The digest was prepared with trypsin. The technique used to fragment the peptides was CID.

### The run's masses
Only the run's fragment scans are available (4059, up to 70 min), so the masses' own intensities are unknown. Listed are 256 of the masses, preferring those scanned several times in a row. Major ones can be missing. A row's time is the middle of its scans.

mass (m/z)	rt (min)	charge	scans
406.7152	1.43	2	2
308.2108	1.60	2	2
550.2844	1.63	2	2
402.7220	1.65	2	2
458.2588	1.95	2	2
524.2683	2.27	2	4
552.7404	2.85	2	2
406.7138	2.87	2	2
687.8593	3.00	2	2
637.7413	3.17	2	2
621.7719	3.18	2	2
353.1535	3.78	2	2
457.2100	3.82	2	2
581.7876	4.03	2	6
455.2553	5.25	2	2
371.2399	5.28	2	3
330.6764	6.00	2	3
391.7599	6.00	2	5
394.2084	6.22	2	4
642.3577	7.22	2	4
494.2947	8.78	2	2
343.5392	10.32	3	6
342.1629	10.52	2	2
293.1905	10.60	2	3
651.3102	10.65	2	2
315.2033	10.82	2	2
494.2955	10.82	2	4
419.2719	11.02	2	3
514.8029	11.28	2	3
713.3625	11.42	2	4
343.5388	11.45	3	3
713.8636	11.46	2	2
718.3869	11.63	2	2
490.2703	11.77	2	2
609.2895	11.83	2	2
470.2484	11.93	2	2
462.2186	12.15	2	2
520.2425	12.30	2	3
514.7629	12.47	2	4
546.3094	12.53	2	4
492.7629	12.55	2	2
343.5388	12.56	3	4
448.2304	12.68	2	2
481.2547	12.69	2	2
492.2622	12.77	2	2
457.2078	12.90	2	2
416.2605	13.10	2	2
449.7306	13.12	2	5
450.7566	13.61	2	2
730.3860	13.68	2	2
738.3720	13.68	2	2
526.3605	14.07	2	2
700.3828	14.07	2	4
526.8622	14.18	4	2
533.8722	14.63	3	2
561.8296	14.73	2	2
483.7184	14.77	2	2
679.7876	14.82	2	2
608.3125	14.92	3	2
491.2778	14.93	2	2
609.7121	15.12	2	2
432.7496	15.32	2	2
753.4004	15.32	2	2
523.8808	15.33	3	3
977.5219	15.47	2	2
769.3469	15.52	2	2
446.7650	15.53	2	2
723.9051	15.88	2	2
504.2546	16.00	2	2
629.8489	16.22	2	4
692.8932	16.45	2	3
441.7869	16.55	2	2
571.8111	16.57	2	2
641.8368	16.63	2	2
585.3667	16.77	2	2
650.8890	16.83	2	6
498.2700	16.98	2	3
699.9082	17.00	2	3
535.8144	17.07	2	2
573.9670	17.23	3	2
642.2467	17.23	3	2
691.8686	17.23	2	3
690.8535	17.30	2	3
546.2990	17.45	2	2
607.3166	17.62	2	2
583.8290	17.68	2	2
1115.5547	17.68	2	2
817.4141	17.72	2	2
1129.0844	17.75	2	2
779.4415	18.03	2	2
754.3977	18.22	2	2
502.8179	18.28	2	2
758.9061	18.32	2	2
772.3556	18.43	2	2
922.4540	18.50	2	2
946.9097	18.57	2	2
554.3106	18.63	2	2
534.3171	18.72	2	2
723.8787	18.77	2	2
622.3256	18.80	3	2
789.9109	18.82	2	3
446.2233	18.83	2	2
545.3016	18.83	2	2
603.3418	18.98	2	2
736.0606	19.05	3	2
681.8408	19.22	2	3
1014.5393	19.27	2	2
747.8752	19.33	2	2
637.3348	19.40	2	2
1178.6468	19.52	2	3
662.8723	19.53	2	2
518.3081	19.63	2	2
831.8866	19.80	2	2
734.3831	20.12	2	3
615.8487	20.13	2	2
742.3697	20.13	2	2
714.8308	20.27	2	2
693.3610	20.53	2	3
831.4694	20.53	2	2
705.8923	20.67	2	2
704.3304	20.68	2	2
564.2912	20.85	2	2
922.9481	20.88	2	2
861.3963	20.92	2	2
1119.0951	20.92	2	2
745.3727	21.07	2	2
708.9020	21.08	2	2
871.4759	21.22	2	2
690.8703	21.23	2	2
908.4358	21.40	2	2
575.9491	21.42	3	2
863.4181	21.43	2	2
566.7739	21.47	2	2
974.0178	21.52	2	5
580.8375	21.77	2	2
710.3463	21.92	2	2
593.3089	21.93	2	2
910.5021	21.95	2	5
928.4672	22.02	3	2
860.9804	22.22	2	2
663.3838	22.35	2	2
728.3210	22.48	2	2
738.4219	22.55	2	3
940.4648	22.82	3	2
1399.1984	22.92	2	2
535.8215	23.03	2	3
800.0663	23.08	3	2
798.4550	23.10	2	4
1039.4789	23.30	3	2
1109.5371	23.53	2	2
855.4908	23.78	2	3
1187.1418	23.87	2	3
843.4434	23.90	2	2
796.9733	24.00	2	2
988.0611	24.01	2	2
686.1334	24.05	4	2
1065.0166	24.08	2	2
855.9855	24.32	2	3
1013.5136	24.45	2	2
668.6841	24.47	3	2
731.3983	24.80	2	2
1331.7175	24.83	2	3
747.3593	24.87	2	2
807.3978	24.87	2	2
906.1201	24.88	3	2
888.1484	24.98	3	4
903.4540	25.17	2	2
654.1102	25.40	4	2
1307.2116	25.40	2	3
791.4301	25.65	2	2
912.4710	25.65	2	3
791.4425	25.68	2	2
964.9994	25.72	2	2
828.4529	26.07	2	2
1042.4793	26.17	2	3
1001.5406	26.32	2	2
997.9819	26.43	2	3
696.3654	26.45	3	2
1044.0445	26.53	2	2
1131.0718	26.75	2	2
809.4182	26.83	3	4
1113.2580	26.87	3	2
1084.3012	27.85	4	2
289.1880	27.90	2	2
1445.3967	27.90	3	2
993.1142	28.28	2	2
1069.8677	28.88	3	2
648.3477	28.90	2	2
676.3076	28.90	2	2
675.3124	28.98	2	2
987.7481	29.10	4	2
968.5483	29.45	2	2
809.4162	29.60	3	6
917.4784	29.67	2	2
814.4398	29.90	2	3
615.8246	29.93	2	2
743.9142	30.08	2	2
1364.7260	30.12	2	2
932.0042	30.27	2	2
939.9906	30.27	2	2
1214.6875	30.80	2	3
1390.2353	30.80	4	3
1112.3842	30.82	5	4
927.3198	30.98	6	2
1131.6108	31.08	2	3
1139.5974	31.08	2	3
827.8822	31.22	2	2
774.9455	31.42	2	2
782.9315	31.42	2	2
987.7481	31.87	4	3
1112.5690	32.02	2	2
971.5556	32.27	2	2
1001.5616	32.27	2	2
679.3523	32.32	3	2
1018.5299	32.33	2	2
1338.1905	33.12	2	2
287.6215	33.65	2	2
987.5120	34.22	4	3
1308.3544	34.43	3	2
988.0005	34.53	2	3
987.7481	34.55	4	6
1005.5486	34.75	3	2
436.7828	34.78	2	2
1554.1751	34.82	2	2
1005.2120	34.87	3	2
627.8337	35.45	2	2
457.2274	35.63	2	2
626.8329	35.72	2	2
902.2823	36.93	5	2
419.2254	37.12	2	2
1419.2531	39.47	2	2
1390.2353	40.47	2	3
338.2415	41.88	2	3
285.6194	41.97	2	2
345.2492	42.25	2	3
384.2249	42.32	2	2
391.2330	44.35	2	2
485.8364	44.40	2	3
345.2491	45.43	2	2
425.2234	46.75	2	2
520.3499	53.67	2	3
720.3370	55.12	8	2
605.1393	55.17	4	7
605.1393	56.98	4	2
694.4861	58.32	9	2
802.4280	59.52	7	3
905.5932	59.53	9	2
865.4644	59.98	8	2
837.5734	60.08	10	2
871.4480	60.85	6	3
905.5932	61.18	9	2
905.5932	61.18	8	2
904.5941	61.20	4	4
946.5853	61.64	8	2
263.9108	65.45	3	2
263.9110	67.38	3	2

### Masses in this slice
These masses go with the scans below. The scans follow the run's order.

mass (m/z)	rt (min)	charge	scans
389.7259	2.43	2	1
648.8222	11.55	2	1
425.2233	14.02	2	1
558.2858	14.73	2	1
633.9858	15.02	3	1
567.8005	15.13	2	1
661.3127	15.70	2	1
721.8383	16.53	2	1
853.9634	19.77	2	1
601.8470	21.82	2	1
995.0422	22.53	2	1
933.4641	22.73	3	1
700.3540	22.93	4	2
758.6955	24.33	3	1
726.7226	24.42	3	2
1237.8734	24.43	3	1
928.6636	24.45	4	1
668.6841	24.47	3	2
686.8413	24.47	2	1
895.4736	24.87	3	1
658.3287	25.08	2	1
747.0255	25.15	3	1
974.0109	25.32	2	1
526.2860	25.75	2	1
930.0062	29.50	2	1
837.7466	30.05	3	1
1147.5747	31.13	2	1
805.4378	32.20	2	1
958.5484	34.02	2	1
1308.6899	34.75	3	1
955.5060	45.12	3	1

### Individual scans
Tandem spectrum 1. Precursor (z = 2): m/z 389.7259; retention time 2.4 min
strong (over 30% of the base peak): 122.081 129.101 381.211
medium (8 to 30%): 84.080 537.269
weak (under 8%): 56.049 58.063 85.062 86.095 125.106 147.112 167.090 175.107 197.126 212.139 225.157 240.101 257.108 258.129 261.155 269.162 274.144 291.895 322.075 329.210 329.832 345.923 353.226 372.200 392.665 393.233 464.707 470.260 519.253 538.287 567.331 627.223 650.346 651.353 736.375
Explained peaks: immonium K-17 (84.080) | immonium L/I (86.095) | y1-18 (129.101) | y1 (147.112) | b2-17 (225.157) | y3 (261.155) | p-17^2 (381.211) | y5-18 (519.253) | y5 (537.269) | y6 (650.346)
Ranked matches:
#1 KIFEGGK | 98%

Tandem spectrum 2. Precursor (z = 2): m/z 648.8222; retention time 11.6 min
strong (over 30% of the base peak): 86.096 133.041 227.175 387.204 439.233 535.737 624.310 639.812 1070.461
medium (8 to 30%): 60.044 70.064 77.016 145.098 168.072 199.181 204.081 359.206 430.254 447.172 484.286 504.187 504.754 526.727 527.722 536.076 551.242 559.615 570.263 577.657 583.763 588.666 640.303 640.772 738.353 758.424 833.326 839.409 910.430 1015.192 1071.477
Explained peaks: immonium L/I (86.096) | immonium C(cam) (133.041) | a2 (199.181) | b2 (227.175) | a3 (359.206) | b3 (387.204) | y3 (439.233) | y9-18^2 (526.727) | y9^2 (535.737) | y10-17^2 (583.763) | y5 (624.310) | p-18^2 (639.812) | p-17^2 (640.303) | y6 (738.353) | y7 (839.409) | y8 (910.430) | y9 (1070.461)
Ranked matches:
#1 LIC(cam)ATNGQTYR | 99%

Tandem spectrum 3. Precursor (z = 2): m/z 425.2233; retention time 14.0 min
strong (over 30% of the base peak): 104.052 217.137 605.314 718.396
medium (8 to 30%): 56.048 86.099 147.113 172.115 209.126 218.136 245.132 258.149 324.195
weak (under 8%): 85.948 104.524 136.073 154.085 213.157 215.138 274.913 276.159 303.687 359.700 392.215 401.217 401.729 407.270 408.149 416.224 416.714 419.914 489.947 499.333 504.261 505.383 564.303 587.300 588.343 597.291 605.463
Explained peaks: immonium L/I (86.099) | immonium M (104.052) | y1 (147.113) | int(LT) (215.138) | a2 (217.137) | b2 (245.132) | y2-18 (258.149) | y2 (276.159) | y6^2 (359.700) | p-18^2 (416.224) | p-17^2 (416.714) | y4 (504.261) | y5-18 (587.300) | y5 (605.314) | y6 (718.396)
Ranked matches:
#1 MLTDLEK | 95%

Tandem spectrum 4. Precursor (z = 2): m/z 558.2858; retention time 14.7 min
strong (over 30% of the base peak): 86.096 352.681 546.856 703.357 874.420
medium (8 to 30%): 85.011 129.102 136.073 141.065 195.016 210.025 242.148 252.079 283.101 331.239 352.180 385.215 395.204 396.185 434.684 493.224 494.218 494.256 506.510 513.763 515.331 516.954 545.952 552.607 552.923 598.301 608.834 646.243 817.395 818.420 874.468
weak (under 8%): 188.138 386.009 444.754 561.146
Explained peaks: immonium L/I (86.096) | b3 (242.148) | y6^2 (352.180) | b5-18 (395.204) | b5-17 (396.185) | y4 (493.224) | y9^2 (494.256) | y10-18^2 (513.763) | y6 (703.357) | y7 (817.395) | y8 (874.420)
Ranked matches:
#1 AGIGNPISC(cam)AR | 99%

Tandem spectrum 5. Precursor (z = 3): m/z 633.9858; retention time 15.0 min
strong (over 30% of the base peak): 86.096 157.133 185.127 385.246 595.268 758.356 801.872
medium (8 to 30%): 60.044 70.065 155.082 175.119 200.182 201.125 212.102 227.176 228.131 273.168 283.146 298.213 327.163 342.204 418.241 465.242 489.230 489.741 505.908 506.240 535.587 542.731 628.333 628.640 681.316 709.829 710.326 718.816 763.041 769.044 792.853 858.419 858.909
Explained peaks: immonium S (60.044) | immonium P (70.065) | immonium L/I (86.096) | int(PG) (155.082) | a2 (157.133) | y1 (175.119) | b2 (185.127) | int(LS) (201.125) | int(LL) (227.176) | b3 (298.213) | b4 (385.246) | y3 (418.241) | y7^2 (489.230) | y9^2 (595.268) | y11^2 (681.316) | y12^2 (709.829) | y12^2 iso1 (710.326) | y13^2 (758.356) | y14^2 (801.872) | y15^2 (858.419)
Ranked matches:
#1 ALLSPGTAPDC(cam)HVYKDR | 99%

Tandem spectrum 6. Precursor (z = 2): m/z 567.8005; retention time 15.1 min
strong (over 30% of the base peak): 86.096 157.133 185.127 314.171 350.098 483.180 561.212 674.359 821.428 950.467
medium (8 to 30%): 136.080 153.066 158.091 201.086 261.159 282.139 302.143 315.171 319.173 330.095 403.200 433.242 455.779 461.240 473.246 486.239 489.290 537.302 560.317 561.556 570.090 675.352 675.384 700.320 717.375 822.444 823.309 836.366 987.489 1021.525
Explained peaks: immonium L/I (86.096) | a2 (157.133) | y1-17 (158.091) | b2 (185.127) | int(AE) (201.086) | y3-17 (302.143) | b3 (314.171) | y3 (319.173) | a4 (433.242) | b4 (461.240) | y7 (674.359) | y8 (821.428) | y9 (950.467)
Ranked matches:
#1 LAEFGQAVGSR | 99%

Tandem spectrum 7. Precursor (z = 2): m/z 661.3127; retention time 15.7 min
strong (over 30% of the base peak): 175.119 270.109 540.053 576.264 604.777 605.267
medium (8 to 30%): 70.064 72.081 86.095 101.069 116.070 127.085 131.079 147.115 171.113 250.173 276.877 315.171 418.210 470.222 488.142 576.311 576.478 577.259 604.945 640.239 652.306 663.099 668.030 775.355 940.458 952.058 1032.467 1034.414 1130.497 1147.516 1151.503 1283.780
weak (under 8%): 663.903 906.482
Explained peaks: immonium P (70.064) | immonium V (72.081) | immonium L/I (86.095) | b2 (171.113) | y1 (175.119) | int(GPD) (270.109) | y7^2 (470.222) | int(PDC(cam)D) (488.142) | y9^2 (576.264) | y10^2 (604.777) | b6-18 (640.239) | p-18^2 (652.306) | b9 (1032.467) | b10-17 (1130.497) | b10 (1147.516) | y9 (1151.503)
Ranked matches:
#1 IGPDC(cam)DVFKDR | 95%

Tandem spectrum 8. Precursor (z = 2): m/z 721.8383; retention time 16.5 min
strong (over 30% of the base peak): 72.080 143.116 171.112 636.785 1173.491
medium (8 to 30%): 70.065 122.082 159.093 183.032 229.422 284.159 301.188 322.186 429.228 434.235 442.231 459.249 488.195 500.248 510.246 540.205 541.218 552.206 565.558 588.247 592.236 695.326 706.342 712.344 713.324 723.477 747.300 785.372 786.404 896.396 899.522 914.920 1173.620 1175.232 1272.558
Explained peaks: immonium V (72.080) | a2 (143.116) | b2 (171.112) | y2 (322.186) | b5 (442.231) | y3 (459.249) | y10^2 (636.785) | p-17^2 (713.324) | y5 (785.372) | y6-18 (896.396) | y9 (1173.491) | y10 (1272.558)
Ranked matches:
#1 AVVGDSEYYHFR | 99%

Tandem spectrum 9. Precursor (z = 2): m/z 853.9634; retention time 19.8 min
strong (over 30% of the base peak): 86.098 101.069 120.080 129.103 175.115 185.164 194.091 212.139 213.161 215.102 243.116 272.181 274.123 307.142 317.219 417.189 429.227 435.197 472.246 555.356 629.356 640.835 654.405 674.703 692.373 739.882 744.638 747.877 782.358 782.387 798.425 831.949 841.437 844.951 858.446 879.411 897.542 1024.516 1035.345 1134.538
Explained peaks: immonium L/I (86.098) | immonium Q (101.069) | immonium F (120.080) | y1-18 (129.103) | a2 (185.164) | b2 (213.161) | y2 (307.142) | y3-18 (417.189) | y3 (435.197) | b5 (555.356) | y10^2 (640.835) | b12-17^2 (692.373) | y12^2 (747.877) | y6 (782.387) | p-18^2 (844.951) | y8 (1024.516)
Ranked matches:
#1 LVVDKQEITVFQC(cam)K | 99%

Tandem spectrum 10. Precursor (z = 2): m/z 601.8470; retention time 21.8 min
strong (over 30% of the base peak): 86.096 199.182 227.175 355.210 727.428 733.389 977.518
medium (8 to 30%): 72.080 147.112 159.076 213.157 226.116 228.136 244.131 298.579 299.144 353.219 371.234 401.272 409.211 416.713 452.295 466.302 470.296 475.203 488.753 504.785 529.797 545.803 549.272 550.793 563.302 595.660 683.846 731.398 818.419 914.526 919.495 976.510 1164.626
Explained peaks: immonium V (72.080) | immonium L/I (86.096) | y1 (147.112) | a2 (199.182) | int(GSV-18) (226.116) | b2 (227.175) | int(GSV) (244.131) | b4-18 (353.219) | b4 (371.234) | b5 (470.296) | y9^2 (488.753) | y4 (549.272) | y6 (733.389) | y8 (919.495) | y9 (976.510)
Ranked matches:
#1 LLGSVALEC(cam)IK | 99%

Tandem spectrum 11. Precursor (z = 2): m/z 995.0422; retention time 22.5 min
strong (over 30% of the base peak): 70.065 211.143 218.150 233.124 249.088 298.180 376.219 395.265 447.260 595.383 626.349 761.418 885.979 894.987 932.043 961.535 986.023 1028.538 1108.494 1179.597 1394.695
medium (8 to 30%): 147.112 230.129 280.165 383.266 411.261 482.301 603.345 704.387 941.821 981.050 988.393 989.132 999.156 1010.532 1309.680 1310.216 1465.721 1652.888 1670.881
Explained peaks: immonium P (70.065) | y1 (147.112) | int(PL) (211.143) | y2 (218.150) | b3-18 (280.165) | b3 (298.180) | y4 (376.219) | a4 (383.266) | int(PLLA) (395.265) | b4 (411.261) | int(PLLAS) (482.301) | b6 (595.383) | y6 (603.345) | y7 (704.387) | y8 (761.418) | y18-18^2 (885.979) | y18^2 (894.987) | y10 (961.535) | p-18^2 (986.023) | b10-18 (1010.532) | b10 (1028.538) | y12 (1179.597) | y14 (1394.695) | y15 (1465.721) | b17-18 (1652.888) | b17 (1670.881)
Ranked matches:
#1 ISPLLASQSMSIGTQVGTAK | 99%

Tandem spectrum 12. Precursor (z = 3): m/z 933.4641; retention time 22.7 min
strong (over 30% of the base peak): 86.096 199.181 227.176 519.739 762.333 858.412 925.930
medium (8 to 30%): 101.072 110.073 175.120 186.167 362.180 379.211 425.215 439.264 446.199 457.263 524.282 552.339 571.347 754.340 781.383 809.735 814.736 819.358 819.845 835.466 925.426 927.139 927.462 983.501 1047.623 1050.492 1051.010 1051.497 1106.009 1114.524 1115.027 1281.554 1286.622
Explained peaks: immonium L/I (86.096) | immonium Q (101.072) | immonium H (110.073) | y1 (175.120) | a2 (199.181) | b2 (227.176) | int(LQH) (379.211) | y3 (425.215) | b4-18 (439.264) | y7^2 (446.199) | b4 (457.263) | y8^2 (519.739) | y4 (524.282) | b5-18 (552.339) | y6 (754.340) | y12^2 (762.333) | y13^2 (819.845) | b7 (835.466) | y15^2 (925.930) | p-18^3 (927.462) | b9 (1047.623) | y17^2 (1051.010) | y18-18^2 (1106.009) | y18^2 (1115.027) | y10 (1281.554) | y21^2 (1286.622)
Ranked matches:
#1 IIETLQHIVLN(deam)NQQDFHDDVSYR | 85%
#2 IIETLQHIVLNN(deam)QQDFHDDVSYR | 5%
Too few site-determining ions to place the modification firmly.

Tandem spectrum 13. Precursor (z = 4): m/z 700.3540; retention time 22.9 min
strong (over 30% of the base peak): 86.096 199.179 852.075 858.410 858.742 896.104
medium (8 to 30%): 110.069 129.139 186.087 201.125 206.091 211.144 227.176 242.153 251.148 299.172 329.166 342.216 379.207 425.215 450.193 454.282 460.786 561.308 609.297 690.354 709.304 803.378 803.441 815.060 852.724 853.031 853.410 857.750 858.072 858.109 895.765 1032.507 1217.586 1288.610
Explained peaks: -
Ranked matches: unassigned

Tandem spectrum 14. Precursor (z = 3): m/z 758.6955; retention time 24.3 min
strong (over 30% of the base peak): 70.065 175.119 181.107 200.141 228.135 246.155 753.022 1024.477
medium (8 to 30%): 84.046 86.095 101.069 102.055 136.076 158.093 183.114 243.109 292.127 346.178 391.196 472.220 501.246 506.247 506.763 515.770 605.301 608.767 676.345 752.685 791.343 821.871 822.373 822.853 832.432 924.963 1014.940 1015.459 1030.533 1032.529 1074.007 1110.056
Explained peaks: immonium P (70.065) | immonium E-18 (84.046) | immonium L/I (86.095) | a1 (101.069) | immonium E (102.055) | immonium Y (136.076) | y1-17 (158.093) | y1 (175.119) | a2 (200.141) | b2 (228.135) | y2 (246.155) | int(YQ) (292.127) | b3 (391.196) | b4-18 (501.246) | y4 (506.247) | y10-18^2 (506.763) | y10^2 (515.770) | y5 (605.301) | y6 (676.345) | p-18^3 (752.685) | p-17^3 (753.022) | y15^2 (821.871) | y15^2 iso1 (822.373) | y8 (832.432) | y18-17^2 (1015.459) | y10 (1030.533)
Ranked matches:
#1 QVYQISPFNEPTGVAVMEAR + a potassium ion in place of a proton (+37.956 Da) (site open) | 90%

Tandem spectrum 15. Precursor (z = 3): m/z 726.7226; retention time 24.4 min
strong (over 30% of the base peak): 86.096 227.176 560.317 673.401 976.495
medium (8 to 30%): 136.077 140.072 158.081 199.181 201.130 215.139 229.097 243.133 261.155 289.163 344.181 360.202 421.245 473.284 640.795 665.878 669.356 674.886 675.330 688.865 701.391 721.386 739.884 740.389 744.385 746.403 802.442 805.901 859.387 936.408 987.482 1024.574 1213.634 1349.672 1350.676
Explained peaks: immonium L/I (86.096) | immonium Y (136.077) | a2 (199.181) | int(LT) (215.139) | b2 (227.176) | int(EL) (243.133) | y2 (289.163) | int(LTE) (344.181) | y3 (360.202) | y4 (473.284) | y5 (560.317) | y6 (673.401) | b12^2 (688.865) | b6 (701.391) | b13-18^2 (744.385) | y7 (802.442) | y17^2 (976.495) | y12 (1349.672) | y12 iso1 (1350.676)
Ranked matches:
#1 LLTELMKPTDAYELSIANR | 99%

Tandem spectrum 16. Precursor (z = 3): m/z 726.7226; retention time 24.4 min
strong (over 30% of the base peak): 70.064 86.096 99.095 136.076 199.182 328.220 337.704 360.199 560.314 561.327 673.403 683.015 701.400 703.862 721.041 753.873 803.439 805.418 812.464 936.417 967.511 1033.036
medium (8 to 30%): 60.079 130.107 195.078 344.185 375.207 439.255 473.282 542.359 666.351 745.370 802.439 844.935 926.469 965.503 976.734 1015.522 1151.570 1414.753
The same precursor as scan 15 and at about the same time. Shared peaks include that scan's y3, y4, y5, y6 and y7.
Explained peaks: immonium P (70.064) | immonium L/I (86.096) | immonium Y (136.076) | a2 (199.182) | b3 (328.220) | y3 (360.199) | b4-18 (439.255) | y4 (473.282) | y5 (560.314) | y6 (673.403) | p-17^3 (721.041) | y7 (802.439) | b7-17 (812.464) | b15-17^2 (844.935) | y8 (965.503) | y18^2 (1033.036) | y10 (1151.570)
Ranked matches:
#1 LLTELMKPTDAYELSIANR | 99%

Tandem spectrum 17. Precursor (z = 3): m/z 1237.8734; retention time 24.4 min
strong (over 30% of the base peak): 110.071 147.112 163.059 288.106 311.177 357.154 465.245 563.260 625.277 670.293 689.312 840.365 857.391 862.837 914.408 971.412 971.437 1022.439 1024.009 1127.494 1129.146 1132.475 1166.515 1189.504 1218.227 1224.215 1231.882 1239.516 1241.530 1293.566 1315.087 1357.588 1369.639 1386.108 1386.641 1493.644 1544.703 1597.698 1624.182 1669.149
Explained peaks: immonium H (110.071) | y1 (147.112) | b4 (465.245) | y4 (563.260) | b5 (625.277) | b7 (840.365) | y14^2 (914.408) | y7 (971.412) | y16^2 (1022.439) | b9 (1127.494) | p-18^3 (1231.882) | b10 (1241.530) | y22^2 (1386.108) | y24^2 (1493.644) | b13 (1597.698) | y26^2 (1624.182)
Ranked matches:
#1 DVLHC(cam)TNTWNPVC(cam)ATDDITYHNIC(cam)TFC(cam)QQK | 90%

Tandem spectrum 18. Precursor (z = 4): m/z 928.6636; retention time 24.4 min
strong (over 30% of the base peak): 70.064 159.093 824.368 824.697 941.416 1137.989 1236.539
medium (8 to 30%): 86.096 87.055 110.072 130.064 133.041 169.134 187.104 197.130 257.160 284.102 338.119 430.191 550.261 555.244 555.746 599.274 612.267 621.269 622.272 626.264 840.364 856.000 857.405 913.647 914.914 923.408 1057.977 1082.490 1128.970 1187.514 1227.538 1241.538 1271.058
Explained peaks: immonium P (70.064) | immonium L/I (86.096) | immonium N (87.055) | immonium H (110.072) | immonium W (159.093) | int(PV-28) (169.134) | a2 (187.104) | int(PV) (197.130) | y2-18 (257.160) | b9-18^2 (555.244) | b9-17^2 (555.746) | b10-18^2 (612.267) | b10^2 (621.269) | y20^3 (824.368) | y20^3 iso1 (824.697) | b7 (840.364) | b8-18 (923.408) | b8 (941.416) | y17^2 (1057.977) | y18-18^2 (1128.970) | y18^2 (1137.989) | y19^2 (1187.514) | y20-17^2 (1227.538) | b10 (1241.538)
Ranked matches:
#1 DVLHC(cam)TNTWNPVC(cam)ATDDITYHNIC(cam)TFC(cam)QQK | 60%

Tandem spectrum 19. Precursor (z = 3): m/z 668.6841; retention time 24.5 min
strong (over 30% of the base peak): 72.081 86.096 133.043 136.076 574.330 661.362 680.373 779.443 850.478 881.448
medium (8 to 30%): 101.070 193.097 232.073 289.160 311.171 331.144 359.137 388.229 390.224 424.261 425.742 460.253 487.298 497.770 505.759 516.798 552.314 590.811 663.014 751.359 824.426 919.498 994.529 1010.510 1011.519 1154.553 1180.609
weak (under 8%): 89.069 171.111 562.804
Explained peaks: immonium V (72.081) | immonium L/I (86.096) | immonium Q (101.070) | immonium C(cam) (133.043) | immonium Y (136.076) | int(VA) (171.111) | int(AC(cam)) (232.073) | y2 (289.160) | b3 (311.171) | int(VAC(cam)) (331.144) | y3 (388.229) | y4 (487.298) | y9^2 (497.770) | b5 (552.314) | y5 (574.330) | y6 (661.362) | b6 (680.373) | b7 (779.443) | y7 (824.426) | b8 (850.478) | y8 (881.448) | y9 (994.529) | b9 (1010.510) | b9 iso1 (1011.519) | y10 (1154.553) | b11 (1180.609)
Ranked matches:
#1 NPVLQQVAC(cam)LGYSSVVNR | 95%

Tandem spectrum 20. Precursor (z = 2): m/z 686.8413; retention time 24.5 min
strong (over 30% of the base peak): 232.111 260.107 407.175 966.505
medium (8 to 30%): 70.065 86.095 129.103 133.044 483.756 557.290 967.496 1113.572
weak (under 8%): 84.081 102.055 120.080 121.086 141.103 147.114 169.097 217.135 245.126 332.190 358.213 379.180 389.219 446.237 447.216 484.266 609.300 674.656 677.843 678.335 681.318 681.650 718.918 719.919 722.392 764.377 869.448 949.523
Explained peaks: immonium P (70.065) | immonium K-17 (84.081) | immonium L/I (86.095) | immonium F (120.080) | y1-18 (129.103) | a1 (133.044) | y1 (147.114) | a2 (232.111) | b2 (260.107) | y3 (332.190) | int(PFI) (358.213) | a3 (379.180) | b3 (407.175) | y4 (446.237) | y8^2 (483.756) | y9^2 (557.290) | y5 (609.300) | b6 (764.377) | y7 (869.448) | y8 (966.505) | y9 (1113.572)
Ranked matches:
#1 C(cam)VFPFIYNGQK | 99%

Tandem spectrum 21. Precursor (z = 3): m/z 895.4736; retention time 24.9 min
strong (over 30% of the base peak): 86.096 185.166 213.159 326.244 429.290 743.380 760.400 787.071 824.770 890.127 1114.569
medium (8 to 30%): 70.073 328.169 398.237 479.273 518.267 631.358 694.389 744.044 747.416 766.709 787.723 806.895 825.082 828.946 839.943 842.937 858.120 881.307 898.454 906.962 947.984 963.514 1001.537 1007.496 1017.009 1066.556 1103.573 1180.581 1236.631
Explained peaks: immonium L/I (86.096) | a2 (185.166) | b2 (213.159) | b3 (326.244) | int(MPV) (328.169) | y5 (518.267) | y6 (631.358) | y7-17 (743.380) | y7 (760.400) | y15^2 (828.946) | y17^2 (947.984) | y9 (1001.537) | y18-18^2 (1007.496) | y20^2 (1114.569) | y22^2 (1236.631)
Ranked matches:
#1 IVLMPVHTDADIDKIQLEIQAGSR with a sodium ion in place of a proton (+21.982 Da) (unlocalised) | 40%

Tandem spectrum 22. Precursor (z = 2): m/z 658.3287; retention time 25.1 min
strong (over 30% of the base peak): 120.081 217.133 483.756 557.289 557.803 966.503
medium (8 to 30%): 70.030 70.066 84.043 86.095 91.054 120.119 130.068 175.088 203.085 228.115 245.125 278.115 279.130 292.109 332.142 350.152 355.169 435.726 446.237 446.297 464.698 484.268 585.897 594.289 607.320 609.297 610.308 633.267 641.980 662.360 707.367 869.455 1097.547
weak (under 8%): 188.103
Relative to scan 20, the neutral mass is about 57.03 Da lighter. Shared peaks include scan 20's y4, y5, y7, y8, y8^2 and y9^2. Shifted by that mass: that scan's b2 to 203.085, b3 to 350.152, b6 to 707.367.
Explained peaks: immonium P (70.066) | immonium Q-17 (84.043) | immonium L/I (86.095) | immonium F (120.081) | a2 (175.088) | b2 (203.085) | int(YN) (278.115) | b3-18 (332.142) | b3 (350.152) | y4 (446.237) | y8^2 (483.756) | y9^2 (557.289) | y5 (609.297) | b6 (707.367) | y7 (869.455) | y8 (966.503)
Ranked matches:
#1 CVFPFIYNGQK | 99%

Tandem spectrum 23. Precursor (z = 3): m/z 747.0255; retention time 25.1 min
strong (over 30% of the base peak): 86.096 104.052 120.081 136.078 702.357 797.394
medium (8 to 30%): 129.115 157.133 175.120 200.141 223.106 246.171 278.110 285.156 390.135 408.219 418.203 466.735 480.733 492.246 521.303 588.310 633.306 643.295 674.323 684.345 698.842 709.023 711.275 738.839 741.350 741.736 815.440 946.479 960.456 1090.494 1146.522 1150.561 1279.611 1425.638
Explained peaks: immonium L/I (86.096) | immonium M (104.052) | immonium F (120.081) | a1 (129.115) | immonium Y (136.078) | y1 (175.120) | int(LNG) (285.156) | y7^2 (408.219) | y3 (418.203) | b7^2 (480.733) | y5 (588.310) | y6-18 (684.345) | y6 (702.357) | p-17^3 (741.350) | b6 (797.394) | y7 (815.440) | y8 (946.479) | b7 (960.456) | b9 (1146.522) | y10 (1150.561) | y11 (1279.611) | y12-17 (1425.638)
Ranked matches:
#1 RSYLYNYEGFMLNGLQDR | 75%

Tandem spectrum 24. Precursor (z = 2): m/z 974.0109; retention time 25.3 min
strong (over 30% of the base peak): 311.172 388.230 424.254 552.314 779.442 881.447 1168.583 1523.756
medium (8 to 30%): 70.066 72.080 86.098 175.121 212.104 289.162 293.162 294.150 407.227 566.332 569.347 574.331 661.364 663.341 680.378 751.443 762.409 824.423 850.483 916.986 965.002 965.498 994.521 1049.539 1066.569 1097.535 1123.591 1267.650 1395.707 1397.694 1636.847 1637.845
Against scan 19, this peptide measures about 57.02 Da lighter. The peaks in common include that scan's b8, y2, y3, y5, y6, y7, y8 and y9. Shifted by that mass: that scan's b11 to 1123.591, y10 to 1097.535.
Explained peaks: immonium P (70.066) | immonium V (72.080) | immonium L/I (86.098) | y1 (175.121) | b2 (212.104) | y2 (289.162) | b3-18 (293.162) | b3-17 (294.150) | b3 (311.172) | y3 (388.230) | b4-17 (407.227) | b4 (424.254) | b5 (552.314) | int(PVLQQ) (566.332) | y5 (574.331) | y6 (661.364) | b6-17 (663.341) | b6 (680.378) | a7 (751.443) | b7-17 (762.409) | b7 (779.442) | y7 (824.423) | b8 (850.483) | y8 (881.447) | y17^2 (916.986) | p-18^2 (965.002) | p-17^2 (965.498) | y9 (994.521) | b10-17 (1049.539) | b10 (1066.569) | y10 (1097.535) | b11 (1123.591) | y11 (1168.583) | y12 (1267.650) | y13 (1395.707) | y14 (1523.756) | y15 (1636.847) | y15 iso1 (1637.845)
Ranked matches:
#1 NPVLQQVACLGYSSVVNR | 99%

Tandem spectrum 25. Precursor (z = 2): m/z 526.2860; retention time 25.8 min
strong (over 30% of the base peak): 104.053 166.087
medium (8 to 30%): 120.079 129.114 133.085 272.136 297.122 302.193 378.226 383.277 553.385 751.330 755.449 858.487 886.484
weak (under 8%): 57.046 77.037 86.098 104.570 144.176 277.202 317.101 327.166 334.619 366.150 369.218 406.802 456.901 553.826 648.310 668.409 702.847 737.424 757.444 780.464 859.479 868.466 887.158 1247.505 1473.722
Explained peaks: immonium L/I (86.098) | immonium M (104.053) | immonium F (120.079) | a1 (129.114) | y1 (166.087) | y2 (297.122) | y3-18 (366.150) | b7-18^2 (369.218) | b7^2 (378.226) | b3 (383.277) | b5 (553.385) | b6 (668.409) | b7-18 (737.424) | b7 (755.449) | a8 (858.487) | b8-18 (868.466) | b8 (886.484)
Ranked matches:
#1 RILGIDSMF | 99%

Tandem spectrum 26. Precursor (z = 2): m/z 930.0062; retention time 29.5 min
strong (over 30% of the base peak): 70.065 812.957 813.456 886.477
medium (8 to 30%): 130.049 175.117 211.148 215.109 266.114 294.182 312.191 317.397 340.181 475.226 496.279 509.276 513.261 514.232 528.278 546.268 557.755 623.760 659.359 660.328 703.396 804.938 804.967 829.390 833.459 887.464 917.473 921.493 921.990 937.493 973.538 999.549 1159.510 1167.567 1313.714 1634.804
Explained peaks: immonium P (70.065) | y1 (175.117) | int(PLT-18) (294.182) | int(PLT) (312.191) | y4 (475.226) | b5-18 (528.278) | y5 (546.268) | y6 (659.359) | y15^2 (812.957) | y15^2 iso1 (813.456) | y8 (886.477) | p-17^2 (921.493) | p-17^2 iso1 (921.990) | b9 (973.538) | y9 (999.549) | y12 (1313.714)
Ranked matches:
#1 FSPLTSNLINLLAENGR | 99%

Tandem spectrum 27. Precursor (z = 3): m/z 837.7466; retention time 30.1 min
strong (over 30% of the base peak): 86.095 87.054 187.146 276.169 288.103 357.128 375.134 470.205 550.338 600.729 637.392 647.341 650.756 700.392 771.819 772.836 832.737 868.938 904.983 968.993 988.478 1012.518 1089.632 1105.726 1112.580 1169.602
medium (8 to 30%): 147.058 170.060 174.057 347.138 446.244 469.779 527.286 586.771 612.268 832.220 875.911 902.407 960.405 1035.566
Explained peaks: immonium L/I (86.095) | immonium N (87.054) | b1 (174.057) | b2 (288.103) | a3 (347.138) | b3-18 (357.128) | b3 (375.134) | y7^2 (469.779) | b4-18 (470.205) | y8^2 (527.286) | y4 (550.338) | y16^2 (968.993) | y17^2 (1012.518) | y8-18 (1035.566) | y19^2 (1112.580) | y20^2 (1169.602)
Ranked matches:
#1 (ac)-MNSLSEANTHFALDLFQQFKK | 90%

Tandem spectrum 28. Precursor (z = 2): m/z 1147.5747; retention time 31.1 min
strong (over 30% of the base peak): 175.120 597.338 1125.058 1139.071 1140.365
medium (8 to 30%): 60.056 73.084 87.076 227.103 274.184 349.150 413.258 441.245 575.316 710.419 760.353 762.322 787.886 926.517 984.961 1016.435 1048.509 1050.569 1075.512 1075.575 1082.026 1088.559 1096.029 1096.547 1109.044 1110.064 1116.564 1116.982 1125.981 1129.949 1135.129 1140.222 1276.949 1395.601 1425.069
Explained peaks: -
Ranked matches: no peptide assigned

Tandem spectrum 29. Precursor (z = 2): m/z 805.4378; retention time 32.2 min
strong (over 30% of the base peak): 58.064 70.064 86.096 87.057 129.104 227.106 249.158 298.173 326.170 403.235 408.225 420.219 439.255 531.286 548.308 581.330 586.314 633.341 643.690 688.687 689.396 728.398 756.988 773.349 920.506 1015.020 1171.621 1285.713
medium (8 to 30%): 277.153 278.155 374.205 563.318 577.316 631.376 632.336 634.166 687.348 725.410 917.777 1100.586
Explained peaks: immonium P (70.064) | immonium L/I (86.096) | immonium N (87.057) | y1-18 (129.104) | a3 (298.173) | b3 (326.170) | int(LAAF) (403.235) | b4 (439.255) | b6-18 (563.318) | b6 (581.330) | y11^2 (586.314) | y6 (632.336) | b7 (728.398) | y10 (1100.586) | y11 (1171.621)
Ranked matches:
#1 (fo)-TPVLAAFLHGISNNK | 85%

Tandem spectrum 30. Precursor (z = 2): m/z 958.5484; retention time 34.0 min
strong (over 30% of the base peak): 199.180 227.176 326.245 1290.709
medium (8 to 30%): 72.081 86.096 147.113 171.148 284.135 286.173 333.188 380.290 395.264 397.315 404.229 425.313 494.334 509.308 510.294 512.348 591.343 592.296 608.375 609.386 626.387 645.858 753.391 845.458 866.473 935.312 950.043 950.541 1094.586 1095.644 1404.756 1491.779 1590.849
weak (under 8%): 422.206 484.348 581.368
Explained peaks: immonium V (72.081) | immonium L/I (86.096) | y1 (147.113) | a2 (199.180) | b2 (227.176) | b3 (326.245) | y2 (333.188) | a4 (397.315) | y3 (404.229) | b4 (425.313) | a5 (484.348) | b5-18 (494.334) | b5 (512.348) | b6-18 (608.375) | b6 (626.387) | y11^2 (645.858) | y6 (753.391) | y15^2 (845.458) | y7 (866.473) | p-17^2 (950.043) | p-17^2 iso1 (950.541) | y9 (1094.586) | y11 (1290.709) | y12 (1404.756) | y13 (1491.779) | y14 (1590.849)
Ranked matches:
#1 LIVVSNPVDILSYVAWK | 99%

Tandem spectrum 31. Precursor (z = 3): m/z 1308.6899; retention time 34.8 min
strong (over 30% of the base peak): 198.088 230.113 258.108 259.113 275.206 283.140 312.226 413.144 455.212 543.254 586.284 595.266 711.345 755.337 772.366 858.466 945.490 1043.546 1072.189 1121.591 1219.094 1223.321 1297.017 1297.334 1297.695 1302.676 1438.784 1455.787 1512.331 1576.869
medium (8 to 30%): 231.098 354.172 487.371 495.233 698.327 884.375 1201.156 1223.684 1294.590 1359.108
Explained peaks: a2 (230.113) | int(Q(deam)T) (231.098) | b2 (258.108) | y2 (275.206) | b3-17 (354.172) | b4-17 (455.212) | int(NWEI) (543.254) | b5 (586.284) | b6-17 (755.337) | b6 (772.366) | y15^2 (858.466) | b7-17 (884.375) | y17^2 (945.490) | p-18^3 (1302.676) | y27^2 (1455.787) | y28^2 (1512.331) | y29^2 (1576.869)
Ranked matches:
#1 QELTNWEIAQ(deam)TVLVALHSSSPTQEVMEEATLIVKK | 45%

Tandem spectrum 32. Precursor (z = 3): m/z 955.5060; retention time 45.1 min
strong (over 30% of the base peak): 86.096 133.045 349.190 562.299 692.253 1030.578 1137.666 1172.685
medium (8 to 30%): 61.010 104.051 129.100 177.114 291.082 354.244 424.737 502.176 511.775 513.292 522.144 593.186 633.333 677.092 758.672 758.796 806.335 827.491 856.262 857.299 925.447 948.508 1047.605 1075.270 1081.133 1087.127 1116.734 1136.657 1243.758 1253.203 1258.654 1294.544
Explained peaks: immonium L/I (86.096) | immonium M (104.051) | b2 (291.082) | y3 (349.190) | b4 (522.144) | y5 (562.299) | b5 (593.186) | y6 (633.333) | b6 (692.253) | y9 (948.508) | y19^2 (1030.578) | y20^2 (1087.127) | y21^2 (1136.657) | b23^2 (1258.654)
Ranked matches:
#1 (fo)-MMAC(cam)AVIFETRPALALITTIANVAMK | 40%

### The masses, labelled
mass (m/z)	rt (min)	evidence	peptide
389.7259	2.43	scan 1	KIFEGGK
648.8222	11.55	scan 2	LIC(cam)ATNGQTYR
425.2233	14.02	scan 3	MLTDLEK
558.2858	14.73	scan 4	AGIGNPISC(cam)AR
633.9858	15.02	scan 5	ALLSPGTAPDC(cam)HVYKDR
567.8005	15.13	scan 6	LAEFGQAVGSR
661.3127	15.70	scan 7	IGPDC(cam)DVFKDR
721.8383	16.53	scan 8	AVVGDSEYYHFR
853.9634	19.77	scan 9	LVVDKQEITVFQC(cam)K
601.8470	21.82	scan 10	LLGSVALEC(cam)IK
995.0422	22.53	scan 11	ISPLLASQSMSIGTQVGTAK
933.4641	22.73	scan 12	IIETLQHIVLN(deam)NQQDFHDDVSYR (site uncertain)
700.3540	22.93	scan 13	unknown
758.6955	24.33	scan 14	QVYQISPFNEPTGVAVMEAR and a potassium ion in place of a proton (+37.956 Da), position not fixed by the fragments
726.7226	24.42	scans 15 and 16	LLTELMKPTDAYELSIANR
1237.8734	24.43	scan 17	DVLHC(cam)TNTWNPVC(cam)ATDDITYHNIC(cam)TFC(cam)QQK
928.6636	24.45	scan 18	DVLHC(cam)TNTWNPVC(cam)ATDDITYHNIC(cam)TFC(cam)QQK (uncertain)
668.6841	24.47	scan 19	NPVLQQVAC(cam)LGYSSVVNR
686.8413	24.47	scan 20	C(cam)VFPFIYNGQK
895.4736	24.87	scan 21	IVLMPVHTDADIDKIQLEIQAGSR, carrying a sodium ion in place of a proton (+21.982 Da) at an undetermined site (only a guess)
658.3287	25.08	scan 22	CVFPFIYNGQK
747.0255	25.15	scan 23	RSYLYNYEGFMLNGLQDR (uncertain)
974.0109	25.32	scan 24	NPVLQQVACLGYSSVVNR
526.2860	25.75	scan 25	RILGIDSMF
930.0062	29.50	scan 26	FSPLTSNLINLLAENGR
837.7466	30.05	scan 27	(ac)-MNSLSEANTHFALDLFQQFKK
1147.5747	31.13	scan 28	unknown
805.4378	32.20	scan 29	(fo)-TPVLAAFLHGISNNK
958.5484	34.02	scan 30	LIVVSNPVDILSYVAWK
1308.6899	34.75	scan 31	QELTNWEIAQ(deam)TVLVALHSSSPTQEVMEEATLIVKK (only a guess)
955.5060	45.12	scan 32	(fo)-MMAC(cam)AVIFETRPALALITTIANVAMK (only a guess)